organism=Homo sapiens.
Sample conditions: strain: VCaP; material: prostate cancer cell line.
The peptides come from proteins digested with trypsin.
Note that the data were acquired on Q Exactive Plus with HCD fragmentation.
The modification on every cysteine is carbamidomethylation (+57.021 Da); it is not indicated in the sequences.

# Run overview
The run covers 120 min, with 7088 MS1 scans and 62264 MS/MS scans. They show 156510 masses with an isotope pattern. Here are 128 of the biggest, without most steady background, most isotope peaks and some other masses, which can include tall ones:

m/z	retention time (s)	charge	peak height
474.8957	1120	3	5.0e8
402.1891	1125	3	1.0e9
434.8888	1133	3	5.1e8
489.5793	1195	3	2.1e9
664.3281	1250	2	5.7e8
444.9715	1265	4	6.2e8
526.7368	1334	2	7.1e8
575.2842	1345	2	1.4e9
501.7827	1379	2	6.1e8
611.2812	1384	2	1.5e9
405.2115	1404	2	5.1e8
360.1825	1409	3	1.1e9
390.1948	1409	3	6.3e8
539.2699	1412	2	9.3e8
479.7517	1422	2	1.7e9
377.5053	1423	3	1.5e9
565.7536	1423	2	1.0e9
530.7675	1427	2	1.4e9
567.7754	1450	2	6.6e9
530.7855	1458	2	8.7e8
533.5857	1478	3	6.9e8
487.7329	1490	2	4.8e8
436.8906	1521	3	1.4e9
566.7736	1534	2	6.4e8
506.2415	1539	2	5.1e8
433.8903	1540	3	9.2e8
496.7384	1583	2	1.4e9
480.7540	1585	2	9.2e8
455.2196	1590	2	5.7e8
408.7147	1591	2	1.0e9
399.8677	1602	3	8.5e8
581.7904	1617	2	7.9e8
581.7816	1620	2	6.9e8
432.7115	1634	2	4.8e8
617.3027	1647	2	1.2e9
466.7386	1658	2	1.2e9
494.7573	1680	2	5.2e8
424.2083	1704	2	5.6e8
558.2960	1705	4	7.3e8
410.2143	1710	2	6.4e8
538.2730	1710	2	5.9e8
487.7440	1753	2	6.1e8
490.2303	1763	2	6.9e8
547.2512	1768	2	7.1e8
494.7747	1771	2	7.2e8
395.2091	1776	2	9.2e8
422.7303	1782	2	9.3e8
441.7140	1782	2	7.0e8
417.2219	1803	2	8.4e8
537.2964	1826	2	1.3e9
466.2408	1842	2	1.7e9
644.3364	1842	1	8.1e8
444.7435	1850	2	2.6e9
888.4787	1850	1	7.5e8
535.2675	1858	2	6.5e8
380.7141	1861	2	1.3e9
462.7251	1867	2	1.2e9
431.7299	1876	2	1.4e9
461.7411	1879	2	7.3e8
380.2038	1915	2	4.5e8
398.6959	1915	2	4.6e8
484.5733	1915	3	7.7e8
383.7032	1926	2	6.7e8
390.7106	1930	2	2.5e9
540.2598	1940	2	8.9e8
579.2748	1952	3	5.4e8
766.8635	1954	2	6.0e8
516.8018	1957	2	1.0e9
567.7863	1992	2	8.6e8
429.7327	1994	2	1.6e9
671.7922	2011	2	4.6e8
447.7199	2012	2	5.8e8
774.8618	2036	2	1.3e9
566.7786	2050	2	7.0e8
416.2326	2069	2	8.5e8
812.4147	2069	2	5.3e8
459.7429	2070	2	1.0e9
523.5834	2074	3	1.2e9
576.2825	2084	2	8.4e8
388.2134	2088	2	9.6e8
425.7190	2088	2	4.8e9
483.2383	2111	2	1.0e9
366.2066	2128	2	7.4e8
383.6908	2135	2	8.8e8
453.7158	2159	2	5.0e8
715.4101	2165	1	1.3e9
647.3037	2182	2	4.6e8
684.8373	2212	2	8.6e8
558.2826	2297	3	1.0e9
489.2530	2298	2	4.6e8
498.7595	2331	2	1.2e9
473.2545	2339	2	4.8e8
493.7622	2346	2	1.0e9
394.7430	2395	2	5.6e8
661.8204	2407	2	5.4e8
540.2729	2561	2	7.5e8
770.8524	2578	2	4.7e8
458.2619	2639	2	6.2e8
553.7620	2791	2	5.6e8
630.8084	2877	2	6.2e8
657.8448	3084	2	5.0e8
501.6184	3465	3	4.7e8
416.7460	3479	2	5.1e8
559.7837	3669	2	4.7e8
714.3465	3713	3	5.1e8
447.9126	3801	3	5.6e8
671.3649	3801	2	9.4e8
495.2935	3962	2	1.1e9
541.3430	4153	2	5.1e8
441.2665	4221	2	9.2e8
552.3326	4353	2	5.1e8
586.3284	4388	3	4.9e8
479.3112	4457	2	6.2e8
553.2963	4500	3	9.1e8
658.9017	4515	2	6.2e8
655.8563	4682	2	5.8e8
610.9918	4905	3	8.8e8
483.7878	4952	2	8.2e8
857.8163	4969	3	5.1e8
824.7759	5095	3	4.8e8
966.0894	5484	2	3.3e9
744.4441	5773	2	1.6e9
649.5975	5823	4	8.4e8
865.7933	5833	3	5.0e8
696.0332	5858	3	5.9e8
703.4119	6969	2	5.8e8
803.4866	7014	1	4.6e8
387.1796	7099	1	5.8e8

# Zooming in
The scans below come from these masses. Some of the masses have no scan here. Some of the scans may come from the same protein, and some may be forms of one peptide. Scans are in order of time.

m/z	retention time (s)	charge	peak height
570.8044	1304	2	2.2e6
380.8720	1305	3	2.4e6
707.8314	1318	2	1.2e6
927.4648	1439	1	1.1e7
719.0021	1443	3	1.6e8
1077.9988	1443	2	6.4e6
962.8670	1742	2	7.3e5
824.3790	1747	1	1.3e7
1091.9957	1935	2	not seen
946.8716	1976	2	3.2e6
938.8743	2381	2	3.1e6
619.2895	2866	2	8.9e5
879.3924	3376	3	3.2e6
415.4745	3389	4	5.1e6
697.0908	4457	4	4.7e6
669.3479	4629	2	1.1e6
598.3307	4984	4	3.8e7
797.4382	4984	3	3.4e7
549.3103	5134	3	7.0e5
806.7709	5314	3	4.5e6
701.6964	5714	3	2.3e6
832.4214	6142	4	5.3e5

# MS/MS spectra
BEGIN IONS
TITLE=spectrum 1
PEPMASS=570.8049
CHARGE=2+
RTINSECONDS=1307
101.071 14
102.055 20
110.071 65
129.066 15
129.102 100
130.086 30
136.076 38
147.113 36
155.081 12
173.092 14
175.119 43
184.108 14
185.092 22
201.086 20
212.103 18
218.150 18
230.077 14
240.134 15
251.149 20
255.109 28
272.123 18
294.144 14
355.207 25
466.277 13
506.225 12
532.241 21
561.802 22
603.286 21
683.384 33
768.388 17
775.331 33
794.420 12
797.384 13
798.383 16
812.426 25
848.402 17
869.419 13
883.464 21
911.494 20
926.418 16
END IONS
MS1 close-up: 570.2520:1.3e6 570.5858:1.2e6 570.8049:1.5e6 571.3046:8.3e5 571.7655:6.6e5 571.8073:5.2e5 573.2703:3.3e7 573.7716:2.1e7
Putative peptide: QTVESIQHAK (confidence 99%)
Fragment annotation: 101.071 a1, 102.055 imm. E, 110.071 imm. H, 129.102 y1-H2O, 130.086 y1-NH3, 147.113 y1, 212.103 b2-H2O, 218.150 y2, 355.207 y3, 561.802 precursor-H2O^2, 683.384 y6, 768.388 b7-H2O, 794.420 y7-H2O, 812.426 y7, 911.494 y8

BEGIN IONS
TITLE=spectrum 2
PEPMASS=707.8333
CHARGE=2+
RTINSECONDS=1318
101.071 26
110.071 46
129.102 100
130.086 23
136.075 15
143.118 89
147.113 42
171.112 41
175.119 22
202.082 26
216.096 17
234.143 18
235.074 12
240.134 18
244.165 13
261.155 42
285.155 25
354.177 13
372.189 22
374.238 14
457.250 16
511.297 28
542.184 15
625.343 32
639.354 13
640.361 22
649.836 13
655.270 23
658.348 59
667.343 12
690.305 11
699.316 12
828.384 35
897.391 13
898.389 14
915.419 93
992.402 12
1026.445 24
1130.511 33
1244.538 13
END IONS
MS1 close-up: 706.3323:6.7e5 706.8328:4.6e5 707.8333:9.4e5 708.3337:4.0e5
Putative peptide: GLNSQSSDDHLNK (confidence 99%)
Fragment annotation: 101.071 imm. Q, 110.071 imm. H, 129.102 y1-H2O, 130.086 y1-NH3, 143.118 a2, 147.113 y1, 171.112 b2, 202.082 int(NS), 216.096 int(SQ), 261.155 y2, 285.155 b3, 354.177 b4-H2O, 372.189 b4, 374.238 y3, 511.297 y4, 699.316 precursor-NH3^2, 828.384 y7, 898.389 y8-NH3, 915.419 y8, 1026.445 y9-NH3, 1130.511 y10, 1244.538 y11

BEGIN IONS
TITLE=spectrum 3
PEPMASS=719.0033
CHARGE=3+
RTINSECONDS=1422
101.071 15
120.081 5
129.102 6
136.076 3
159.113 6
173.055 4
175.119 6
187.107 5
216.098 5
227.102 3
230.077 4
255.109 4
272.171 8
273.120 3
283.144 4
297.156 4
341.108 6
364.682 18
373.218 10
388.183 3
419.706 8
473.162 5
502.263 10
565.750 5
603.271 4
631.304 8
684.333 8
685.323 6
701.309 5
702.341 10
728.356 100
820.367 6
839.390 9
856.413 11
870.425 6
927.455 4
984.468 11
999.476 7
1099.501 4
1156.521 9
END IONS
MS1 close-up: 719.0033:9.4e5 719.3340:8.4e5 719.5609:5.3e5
Putative peptide: VSQGSKDPAEGDGAQPEETPR (confidence 99%)
Fragment annotation: 101.071 imm. Q, 159.113 a2, 173.055 int(GD), 175.119 y1, 187.107 b2, 216.098 int(SQ), 227.102 int(PE), 230.077 int(GDG), 255.109 int(SQG-H2O), 272.171 y2, 273.120 int(SQG), 297.156 b3-H2O, 364.682 y6^2, 373.218 y3, 388.183 int(GSKD), 419.706 y7-H2O^2, 502.263 y4, 631.304 y5, 684.333 b7-H2O, 702.341 b7, 728.356 y6, 839.390 y7-NH3, 856.413 y7, 870.425 b9, 927.455 y8, 984.468 y9, 999.476 b10, 1099.501 y10, 1156.521 y11

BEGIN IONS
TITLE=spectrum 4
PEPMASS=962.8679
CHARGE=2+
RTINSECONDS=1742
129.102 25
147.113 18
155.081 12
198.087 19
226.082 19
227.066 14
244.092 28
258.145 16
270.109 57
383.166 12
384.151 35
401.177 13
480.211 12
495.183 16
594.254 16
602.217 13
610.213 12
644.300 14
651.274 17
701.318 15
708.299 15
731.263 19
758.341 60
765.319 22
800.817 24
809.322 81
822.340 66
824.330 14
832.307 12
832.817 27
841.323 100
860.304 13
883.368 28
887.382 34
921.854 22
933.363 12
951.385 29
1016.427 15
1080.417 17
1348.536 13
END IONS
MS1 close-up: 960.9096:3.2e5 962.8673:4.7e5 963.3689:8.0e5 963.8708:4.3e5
Putative peptide: QDPGDNW[Dioxidation]EEGGGGGGGM[Oxidation]EK (confidence 90%)
Fragment annotation: 129.102 y1-H2O, 147.113 y1, 155.081 int(PG), 226.082 b2-H2O, 227.066 b2-NH3, 244.092 b2, 258.145 y2-H2O, 270.109 int(DPG), 383.166 y9^2, 384.151 int(PGDN), 480.211 y4, 495.183 b5-H2O, 594.254 y6, 602.217 int(PGDNW[Dioxidation]), 610.213 b6-NH3, 644.300 y8-CH4SO, 651.274 y7, 701.318 y9-CH4SO, 708.299 y8, 731.263 int(PGDNW[Dioxidation]E), 758.341 y10-CH4SO, 765.319 y9, 809.322 y17-CH4SO^2, 822.340 y10, 832.817 y17-NH3^2, 841.323 y17^2, 887.382 y11-CH4SO, 933.363 y11-H2O, 951.385 y11, 1016.427 y12-CH4SO, 1080.417 y12, 1348.536 y14-CH4SO

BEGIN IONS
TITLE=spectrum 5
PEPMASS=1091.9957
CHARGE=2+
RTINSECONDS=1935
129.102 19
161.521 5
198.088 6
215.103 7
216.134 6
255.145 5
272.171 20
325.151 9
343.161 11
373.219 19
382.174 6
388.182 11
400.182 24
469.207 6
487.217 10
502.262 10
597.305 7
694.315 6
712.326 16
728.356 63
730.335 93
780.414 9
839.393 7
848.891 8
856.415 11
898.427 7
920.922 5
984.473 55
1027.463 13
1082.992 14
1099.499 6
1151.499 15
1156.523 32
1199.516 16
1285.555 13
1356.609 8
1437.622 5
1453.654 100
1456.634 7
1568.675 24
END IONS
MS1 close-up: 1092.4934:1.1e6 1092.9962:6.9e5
Relative to scan 3, the neutral mass is about 27.99 Da heavier. Recurring here: that scan's y2, y3, y4, y6, y7, y9, y10 and y11. Shifted by that mass: scan 3's b2 to 215.103, b7 to 730.335, b9 to 898.427, b10 to 1027.463.
Putative peptide: [Formyl]-VSQGSKDPAEGDGAQPEETPR (confidence 90%)
Fragment annotation: 215.103 b2, 216.134 int(SK), 255.145 y2-NH3, 272.171 y2, 325.151 b3-H2O, 343.161 b3, 373.219 y3, 382.174 b4-H2O, 388.182 int(GSKD), 400.182 b4, 469.207 b5-H2O, 487.217 b5, 502.262 y4, 597.305 b6-H2O, 712.326 b7-H2O, 728.356 y6, 730.335 b7, 839.393 y7-NH3, 848.891 y16^2, 856.415 y7, 898.427 b9, 920.922 y18^2, 984.473 y9, 1027.463 b10, 1082.992 precursor-H2O^2, 1099.499 y10, 1156.523 y11, 1199.516 b12, 1285.555 y12, 1356.609 y13, 1437.622 b15-H2O, 1453.654 y14, 1568.675 y15

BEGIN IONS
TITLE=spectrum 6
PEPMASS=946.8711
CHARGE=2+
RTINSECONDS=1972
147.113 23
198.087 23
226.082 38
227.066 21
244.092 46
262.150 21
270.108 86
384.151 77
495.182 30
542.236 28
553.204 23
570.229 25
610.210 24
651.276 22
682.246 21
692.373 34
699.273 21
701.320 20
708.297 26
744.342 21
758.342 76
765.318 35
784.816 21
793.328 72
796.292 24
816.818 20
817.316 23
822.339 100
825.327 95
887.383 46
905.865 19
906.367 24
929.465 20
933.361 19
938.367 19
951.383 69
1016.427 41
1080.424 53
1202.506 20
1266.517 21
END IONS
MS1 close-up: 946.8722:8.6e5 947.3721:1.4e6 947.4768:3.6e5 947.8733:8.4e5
Relative to scan 4, the neutral mass is about 31.99 Da lighter. Shared peaks include scan 4's b2, y1, y7, y8, y9, y10, y11 and y12. Moved by the same mass, divided by the ion's charge: scan 4's y17^2 to 825.327.
Putative peptide: QDPGDNWEEGGGGGGGM[Oxidation]EK (confidence 99%)
Fragment annotation: 147.113 y1, 226.082 b2-H2O, 227.066 b2-NH3, 244.092 b2, 270.108 int(DPG), 384.151 int(PGDN), 495.182 b5-H2O, 570.229 int(PGDNW), 610.210 b6-NH3, 651.276 y7, 699.273 int(PGDNWE), 701.320 y9-CH4SO, 708.297 y8, 758.342 y10-CH4SO, 765.318 y9, 793.328 y17-CH4SO^2, 796.292 b7-NH3, 816.818 y17-NH3^2, 817.316 y17-NH3^2 13C, 822.339 y10, 825.327 y17^2, 887.383 y11-CH4SO, 951.383 y11, 1016.427 y12-CH4SO, 1080.424 y12, 1202.506 y13-CH4SO

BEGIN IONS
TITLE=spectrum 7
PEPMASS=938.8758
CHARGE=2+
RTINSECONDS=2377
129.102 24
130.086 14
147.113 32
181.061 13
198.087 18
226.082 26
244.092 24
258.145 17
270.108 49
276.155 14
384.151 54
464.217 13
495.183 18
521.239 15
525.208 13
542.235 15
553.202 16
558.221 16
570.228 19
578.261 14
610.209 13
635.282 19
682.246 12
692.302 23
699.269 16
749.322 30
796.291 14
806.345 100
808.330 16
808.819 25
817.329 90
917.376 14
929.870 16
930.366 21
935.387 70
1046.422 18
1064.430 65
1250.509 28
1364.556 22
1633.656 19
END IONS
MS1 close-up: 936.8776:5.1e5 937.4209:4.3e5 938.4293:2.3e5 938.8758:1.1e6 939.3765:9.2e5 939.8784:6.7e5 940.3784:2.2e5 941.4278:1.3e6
Against scan 6, the neutral mass is about 15.99 Da lighter. The peaks in common include that scan's b2 and y1. Moved by the same mass: scan 6's y7 to 635.282, y8 to 692.302, y9 to 749.322, y10 to 806.345, y11 to 935.387.
Putative peptide: QDPGDNWEEGGGGGGGMEK (confidence 99%)
Fragment annotation: 129.102 y1-H2O, 130.086 y1-NH3, 147.113 y1, 226.082 b2-H2O, 244.092 b2, 258.145 y2-H2O, 270.108 int(DPG), 276.155 y2, 384.151 int(PGDN), 464.217 y4, 495.183 b5-H2O, 521.239 y5, 570.228 int(PGDNW), 578.261 y6, 610.209 b6-NH3, 635.282 y7, 692.302 y8, 699.269 int(PGDNWE), 749.322 y9, 796.291 b7-NH3, 806.345 y10, 808.330 y17-H2O^2, 808.819 y17-NH3^2, 817.329 y17^2, 917.376 y11-H2O, 929.870 precursor-H2O^2, 930.366 precursor-NH3^2, 935.387 y11, 1046.422 y12-H2O, 1064.430 y12, 1250.509 y13, 1364.556 y14, 1633.656 y17

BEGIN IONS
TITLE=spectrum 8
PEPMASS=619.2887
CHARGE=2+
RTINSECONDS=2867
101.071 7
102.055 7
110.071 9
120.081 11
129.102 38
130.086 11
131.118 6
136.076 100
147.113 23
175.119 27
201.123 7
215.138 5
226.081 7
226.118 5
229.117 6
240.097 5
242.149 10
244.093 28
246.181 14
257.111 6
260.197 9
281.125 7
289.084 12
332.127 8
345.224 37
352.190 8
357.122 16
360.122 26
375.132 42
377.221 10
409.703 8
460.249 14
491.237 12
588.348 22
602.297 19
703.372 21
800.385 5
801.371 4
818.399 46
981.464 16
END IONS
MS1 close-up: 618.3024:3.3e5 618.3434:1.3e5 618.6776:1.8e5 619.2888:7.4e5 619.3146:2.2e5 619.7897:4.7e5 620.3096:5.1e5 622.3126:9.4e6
Putative peptide: [Formyl]-DLYDDKDGLR (confidence 90%)
Fragment annotation: 136.076 imm. Y, 175.119 y1, 229.117 a2, 257.111 b2, 345.224 y3, 352.190 y6^2, 409.703 y7^2, 460.249 y4, 491.237 y8^2, 588.348 y5, 703.372 y6, 800.385 y7-H2O, 801.371 y7-NH3, 818.399 y7, 981.464 y8

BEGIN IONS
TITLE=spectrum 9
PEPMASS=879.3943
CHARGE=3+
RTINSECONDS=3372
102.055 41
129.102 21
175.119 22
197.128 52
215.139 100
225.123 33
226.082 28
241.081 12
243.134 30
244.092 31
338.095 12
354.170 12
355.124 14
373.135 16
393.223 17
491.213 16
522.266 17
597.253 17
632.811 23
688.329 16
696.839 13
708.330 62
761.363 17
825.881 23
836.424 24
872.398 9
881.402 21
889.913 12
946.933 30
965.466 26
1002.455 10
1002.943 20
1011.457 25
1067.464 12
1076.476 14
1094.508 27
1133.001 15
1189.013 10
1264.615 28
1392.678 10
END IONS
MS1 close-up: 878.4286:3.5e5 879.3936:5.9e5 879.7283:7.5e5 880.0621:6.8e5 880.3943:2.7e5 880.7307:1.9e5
Putative peptide: ELENEENQEEQGLEEKGEEFAR (confidence 99%)
Fragment annotation: 102.055 a1, 175.119 y1, 215.139 a2, 225.123 b2-H2O, 226.082 int(EN-H2O), 243.134 b2, 244.092 int(EN), 355.124 int(ENE-H2O), 373.135 int(ENE), 393.223 y3, 522.266 y4, 597.253 b5-H2O, 632.811 y11^2, 688.329 y12-NH3^2, 696.839 y12^2, 708.330 y6, 761.363 y13^2, 825.881 y14^2, 836.424 y7, 881.402 y15-NH3^2, 889.913 y15^2, 946.933 y16^2, 965.466 y8, 1002.455 y17-H2O^2, 1002.943 y17-NH3^2, 1011.457 y17^2, 1067.464 y18-NH3^2, 1094.508 y9, 1133.001 y19^2, 1189.013 y20-NH3^2, 1264.615 y11, 1392.678 y12

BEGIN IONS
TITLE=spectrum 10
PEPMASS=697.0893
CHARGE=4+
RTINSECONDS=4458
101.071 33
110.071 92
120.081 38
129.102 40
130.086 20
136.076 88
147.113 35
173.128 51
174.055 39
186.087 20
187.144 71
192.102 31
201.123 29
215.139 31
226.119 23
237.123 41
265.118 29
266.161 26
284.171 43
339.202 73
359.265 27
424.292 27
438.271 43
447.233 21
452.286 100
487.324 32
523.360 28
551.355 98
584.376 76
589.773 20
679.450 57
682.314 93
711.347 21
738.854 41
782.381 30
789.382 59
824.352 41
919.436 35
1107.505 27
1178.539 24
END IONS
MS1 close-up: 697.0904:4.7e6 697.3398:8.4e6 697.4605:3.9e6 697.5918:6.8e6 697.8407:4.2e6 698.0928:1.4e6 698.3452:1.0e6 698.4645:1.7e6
Putative peptide: YTLNNW[Dioxidation]LATVTLGQAGMHATYYHK (confidence 85%); else none of these (confidence 15%)
Fragment annotation: 101.071 imm. Q, 110.071 imm. H, 129.102 y1-H2O, 130.086 y1-NH3, 136.076 imm. Y, 147.113 y1, 173.128 int(TV-CO), 186.087 int(GQ), 187.144 int(TL-CO), 201.123 int(TV), 215.139 int(TL), 237.123 a2, 265.118 b2, 266.161 y2-H2O, 284.171 y2, 447.233 y3, 589.773 y10^2, 682.314 y12^2, 711.347 y5, 738.854 y13^2, 782.381 y6, 789.382 y14^2, 824.352 b6, 919.436 y7, 1107.505 y9, 1178.539 y10

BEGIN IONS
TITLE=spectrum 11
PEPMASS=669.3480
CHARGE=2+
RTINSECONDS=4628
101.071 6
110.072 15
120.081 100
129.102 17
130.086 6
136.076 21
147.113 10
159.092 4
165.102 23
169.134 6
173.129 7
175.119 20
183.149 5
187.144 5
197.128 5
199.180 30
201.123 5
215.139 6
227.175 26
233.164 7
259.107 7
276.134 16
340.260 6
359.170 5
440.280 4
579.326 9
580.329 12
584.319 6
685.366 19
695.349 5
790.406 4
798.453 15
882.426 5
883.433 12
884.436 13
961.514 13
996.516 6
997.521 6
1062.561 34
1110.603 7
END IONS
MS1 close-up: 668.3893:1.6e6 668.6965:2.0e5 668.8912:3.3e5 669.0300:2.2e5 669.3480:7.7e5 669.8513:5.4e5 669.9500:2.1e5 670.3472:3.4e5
Putative peptide: FQTYITYFVR (confidence 99%)
Fragment annotation: 101.071 imm. Q, 120.081 imm. F, 136.076 imm. Y, 175.119 y1, 187.144 int(IT-CO), 197.128 int(IT-H2O), 215.139 int(IT), 259.107 b2-NH3, 276.134 b2, 359.170 b3-H2O, 584.319 y4, 685.366 y5, 798.453 y6, 961.514 y7, 1062.561 y8

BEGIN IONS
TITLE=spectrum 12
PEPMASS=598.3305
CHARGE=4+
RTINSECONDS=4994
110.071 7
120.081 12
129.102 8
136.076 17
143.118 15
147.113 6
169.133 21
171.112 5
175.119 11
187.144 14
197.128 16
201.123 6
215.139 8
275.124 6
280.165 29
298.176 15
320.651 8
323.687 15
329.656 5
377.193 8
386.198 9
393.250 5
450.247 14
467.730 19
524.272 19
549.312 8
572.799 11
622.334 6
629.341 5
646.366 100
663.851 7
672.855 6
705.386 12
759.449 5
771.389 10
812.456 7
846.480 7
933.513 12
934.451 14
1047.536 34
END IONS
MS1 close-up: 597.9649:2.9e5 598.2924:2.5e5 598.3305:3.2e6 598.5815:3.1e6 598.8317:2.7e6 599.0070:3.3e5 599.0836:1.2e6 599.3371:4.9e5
Putative peptide: HHGPQTLYLPVTLSSIPVFQR (confidence 99%)
Fragment annotation: 110.071 imm. H, 120.081 imm. F, 136.076 imm. Y, 169.133 int(PV-CO), 175.119 y1, 187.144 int(TL-CO), 197.128 int(PV), 201.123 int(VT), 215.139 int(TL), 275.124 b2, 280.165 int(PVT-H2O), 298.176 int(PVT), 320.651 b6-H2O^2, 323.687 y5^2, 329.656 b6^2, 377.193 b7-H2O^2, 386.198 b7^2, 450.247 y3, 467.730 b8^2, 524.272 b9^2, 549.312 y4, 572.799 b10^2, 622.334 b11^2, 629.341 y5-NH3, 646.366 y5, 663.851 b12-H2O^2, 672.855 b12^2, 759.449 y6, 771.389 b7, 846.480 y7, 933.513 y8, 934.451 b8, 1047.536 b9

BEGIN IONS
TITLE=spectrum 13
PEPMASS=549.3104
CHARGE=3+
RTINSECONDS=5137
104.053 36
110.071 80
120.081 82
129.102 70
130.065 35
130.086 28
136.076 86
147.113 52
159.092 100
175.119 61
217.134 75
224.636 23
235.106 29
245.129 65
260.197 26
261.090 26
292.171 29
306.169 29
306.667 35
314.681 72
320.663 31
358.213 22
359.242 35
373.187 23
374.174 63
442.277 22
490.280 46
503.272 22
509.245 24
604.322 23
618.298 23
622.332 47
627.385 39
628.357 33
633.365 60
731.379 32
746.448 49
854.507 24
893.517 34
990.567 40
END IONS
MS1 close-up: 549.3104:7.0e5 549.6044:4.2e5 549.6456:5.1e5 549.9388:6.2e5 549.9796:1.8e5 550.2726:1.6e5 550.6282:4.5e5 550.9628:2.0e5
Putative peptide: KHNYLPFIMELLK (confidence 99%)
Fragment annotation: 104.053 imm. M, 110.071 imm. H, 120.081 imm. F, 129.102 y1-H2O, 130.086 y1-NH3, 136.076 imm. Y, 147.113 y1, 260.197 y2, 358.213 int(LPF), 374.174 int(IME), 618.298 int(PFIME), 633.365 y5, 731.379 int(PFIMEL), 746.448 y6, 893.517 y7, 990.567 y8

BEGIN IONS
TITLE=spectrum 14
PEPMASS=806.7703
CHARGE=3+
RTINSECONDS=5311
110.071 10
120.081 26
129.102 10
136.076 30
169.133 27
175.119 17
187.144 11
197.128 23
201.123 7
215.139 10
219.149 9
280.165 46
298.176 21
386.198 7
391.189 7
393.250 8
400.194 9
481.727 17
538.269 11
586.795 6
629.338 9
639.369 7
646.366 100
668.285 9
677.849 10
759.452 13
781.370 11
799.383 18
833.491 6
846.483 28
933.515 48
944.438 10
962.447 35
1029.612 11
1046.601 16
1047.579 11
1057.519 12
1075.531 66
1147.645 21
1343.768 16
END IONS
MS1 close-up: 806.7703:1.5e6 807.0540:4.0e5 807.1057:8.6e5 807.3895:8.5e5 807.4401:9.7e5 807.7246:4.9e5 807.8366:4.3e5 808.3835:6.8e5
Compared with scan 12, this peptide measures about 28.00 Da heavier. Recurring here: that scan's y1, y5, y6, y7 and y8. Moved by the same mass, divided by the ion's charge: that scan's b7 to 799.383, b7^2 to 400.194, b8 to 962.447, b8^2 to 481.727, b9 to 1075.531.
Putative peptide: [Formyl]-HHGPQTLYLPVTLSSIPVFQR (confidence 65%); else none of these (confidence 35%)
Fragment annotation: 110.071 imm. H, 120.081 imm. F, 136.076 imm. Y, 169.133 int(PV-CO), 175.119 y1, 187.144 int(TL-CO), 197.128 int(PV), 201.123 int(VT), 215.139 int(TL), 280.165 int(PVT-H2O), 298.176 int(PVT), 391.189 b7-H2O^2, 400.194 b7^2, 481.727 b8^2, 538.269 b9^2, 586.795 b10^2, 629.338 y5-NH3, 646.366 y5, 668.285 b6-H2O, 677.849 b12-H2O^2, 759.452 y6, 781.370 b7-H2O, 799.383 b7, 846.483 y7, 933.515 y8, 944.438 b8-H2O, 962.447 b8, 1046.601 y9, 1057.519 b9-H2O, 1075.531 b9, 1147.645 y10, 1343.768 y12

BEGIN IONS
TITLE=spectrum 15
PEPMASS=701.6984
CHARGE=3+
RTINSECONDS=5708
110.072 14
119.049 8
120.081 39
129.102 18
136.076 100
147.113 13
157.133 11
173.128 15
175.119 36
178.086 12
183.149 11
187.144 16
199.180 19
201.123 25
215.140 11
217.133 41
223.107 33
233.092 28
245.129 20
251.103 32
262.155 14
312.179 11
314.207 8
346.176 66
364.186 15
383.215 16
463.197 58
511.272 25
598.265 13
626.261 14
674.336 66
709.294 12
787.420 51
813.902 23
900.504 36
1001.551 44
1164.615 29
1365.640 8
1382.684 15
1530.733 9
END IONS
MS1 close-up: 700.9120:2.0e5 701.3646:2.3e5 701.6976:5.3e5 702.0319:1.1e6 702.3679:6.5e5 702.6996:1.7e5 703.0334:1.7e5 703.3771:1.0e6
Putative peptide: YSLLPFW[Dioxidation]YTLLYQAHR (confidence 90%)
Fragment annotation: 110.072 imm. H, 120.081 imm. F, 136.076 imm. Y, 173.128 int(SL-CO), 175.119 y1, 187.144 int(TL-CO), 201.123 int(SL), 215.140 int(TL), 217.133 int(PF-CO), 223.107 a2, 233.092 b2-H2O, 245.129 int(PF), 251.103 b2, 312.179 y2, 314.207 int(SLL), 346.176 b3-H2O, 364.186 b3, 383.215 y3, 463.197 int(PFW[Dioxidation]), 511.272 y4, 626.261 int(PFW[Dioxidation]Y), 674.336 y5, 787.420 y6, 813.902 y12^2, 900.504 y7, 1001.551 y8, 1164.615 y9, 1382.684 y10

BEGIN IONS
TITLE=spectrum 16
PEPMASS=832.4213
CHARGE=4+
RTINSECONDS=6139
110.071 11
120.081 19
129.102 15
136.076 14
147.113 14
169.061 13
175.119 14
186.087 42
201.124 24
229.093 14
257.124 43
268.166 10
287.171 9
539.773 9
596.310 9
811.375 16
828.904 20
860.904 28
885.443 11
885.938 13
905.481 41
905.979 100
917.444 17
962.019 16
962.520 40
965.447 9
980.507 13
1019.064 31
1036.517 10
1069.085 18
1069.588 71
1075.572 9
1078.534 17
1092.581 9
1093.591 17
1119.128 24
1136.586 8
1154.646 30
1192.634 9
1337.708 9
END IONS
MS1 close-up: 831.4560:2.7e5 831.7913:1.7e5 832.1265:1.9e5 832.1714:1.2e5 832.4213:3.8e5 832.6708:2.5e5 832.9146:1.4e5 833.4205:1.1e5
Putative peptide: DISMNHLPGLLTSLLGLRPECEQSALEGM[Oxidation]K picked at isotope +1 (confidence 60%); else none of these (confidence 40%)
Fragment annotation: 110.071 imm. H, 129.102 y1-H2O, 147.113 y1, 201.124 a2, 287.171 y3-CH4SO, 539.773 b10^2, 596.310 b11^2, 811.375 b7, 828.904 y15-CH4SO^2, 860.904 y15^2, 885.443 y16-CH4SO^2, 885.938 y16-CH4SO^2 13C, 917.444 y16^2, 965.447 b9, 1078.534 b10

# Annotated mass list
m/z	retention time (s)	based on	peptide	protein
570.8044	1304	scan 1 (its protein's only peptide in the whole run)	QTVESIQHAK	MTIF2 (rests on one peptide)
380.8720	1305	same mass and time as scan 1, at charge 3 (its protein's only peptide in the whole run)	QTVESIQHAK	MTIF2 (rests on one peptide)
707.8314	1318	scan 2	GLNSQSSDDHLNK	POM121 (or a close relative)
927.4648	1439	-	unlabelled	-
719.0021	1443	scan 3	VSQGSKDPAEGDGAQPEETPR	GANAB
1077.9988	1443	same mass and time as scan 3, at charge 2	VSQGSKDPAEGDGAQPEETPR	GANAB
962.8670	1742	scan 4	QDPGDNW[Dioxidation]EEGGGGGGGM[Oxidation]EK	CDV3
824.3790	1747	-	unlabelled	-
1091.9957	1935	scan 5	[Formyl]-VSQGSKDPAEGDGAQPEETPR	GANAB
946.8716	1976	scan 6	QDPGDNWEEGGGGGGGM[Oxidation]EK	CDV3
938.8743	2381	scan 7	QDPGDNWEEGGGGGGGMEK	CDV3
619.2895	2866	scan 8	[Formyl]-DLYDDKDGLR	SF3A3
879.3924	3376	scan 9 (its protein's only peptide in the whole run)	ELENEENQEEQGLEEKGEEFAR	FAM114A1 (rests on one peptide)
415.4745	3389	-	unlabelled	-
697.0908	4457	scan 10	YTLNNW[Dioxidation]LATVTLGQAGMHATYYHK	TOMM40
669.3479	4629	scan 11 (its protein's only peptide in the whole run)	FQTYITYFVR	COX18 (rests on one peptide)
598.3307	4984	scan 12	HHGPQTLYLPVTLSSIPVFQR	GANAB
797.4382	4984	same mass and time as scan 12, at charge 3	HHGPQTLYLPVTLSSIPVFQR	GANAB
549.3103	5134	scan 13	KHNYLPFIMELLK	UCHL5
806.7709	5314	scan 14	[Formyl]-HHGPQTLYLPVTLSSIPVFQR (uncertain)	GANAB, if the peptide is right
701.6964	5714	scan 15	YSLLPFW[Dioxidation]YTLLYQAHR	GANAB
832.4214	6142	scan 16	DISMNHLPGLLTSLLGLRPECEQSALEGM[Oxidation]K picked at isotope +1 (uncertain)	PELP1, if the peptide is right

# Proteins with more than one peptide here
- Scans 3, 5, 12 and 15: 3 peptides of Neutral alpha-glucosidase AB (GANAB, Q14697). These scans cover residues 186-206, 705-720 and 785-805 of its 944 residues. Scan 14 may belong here too.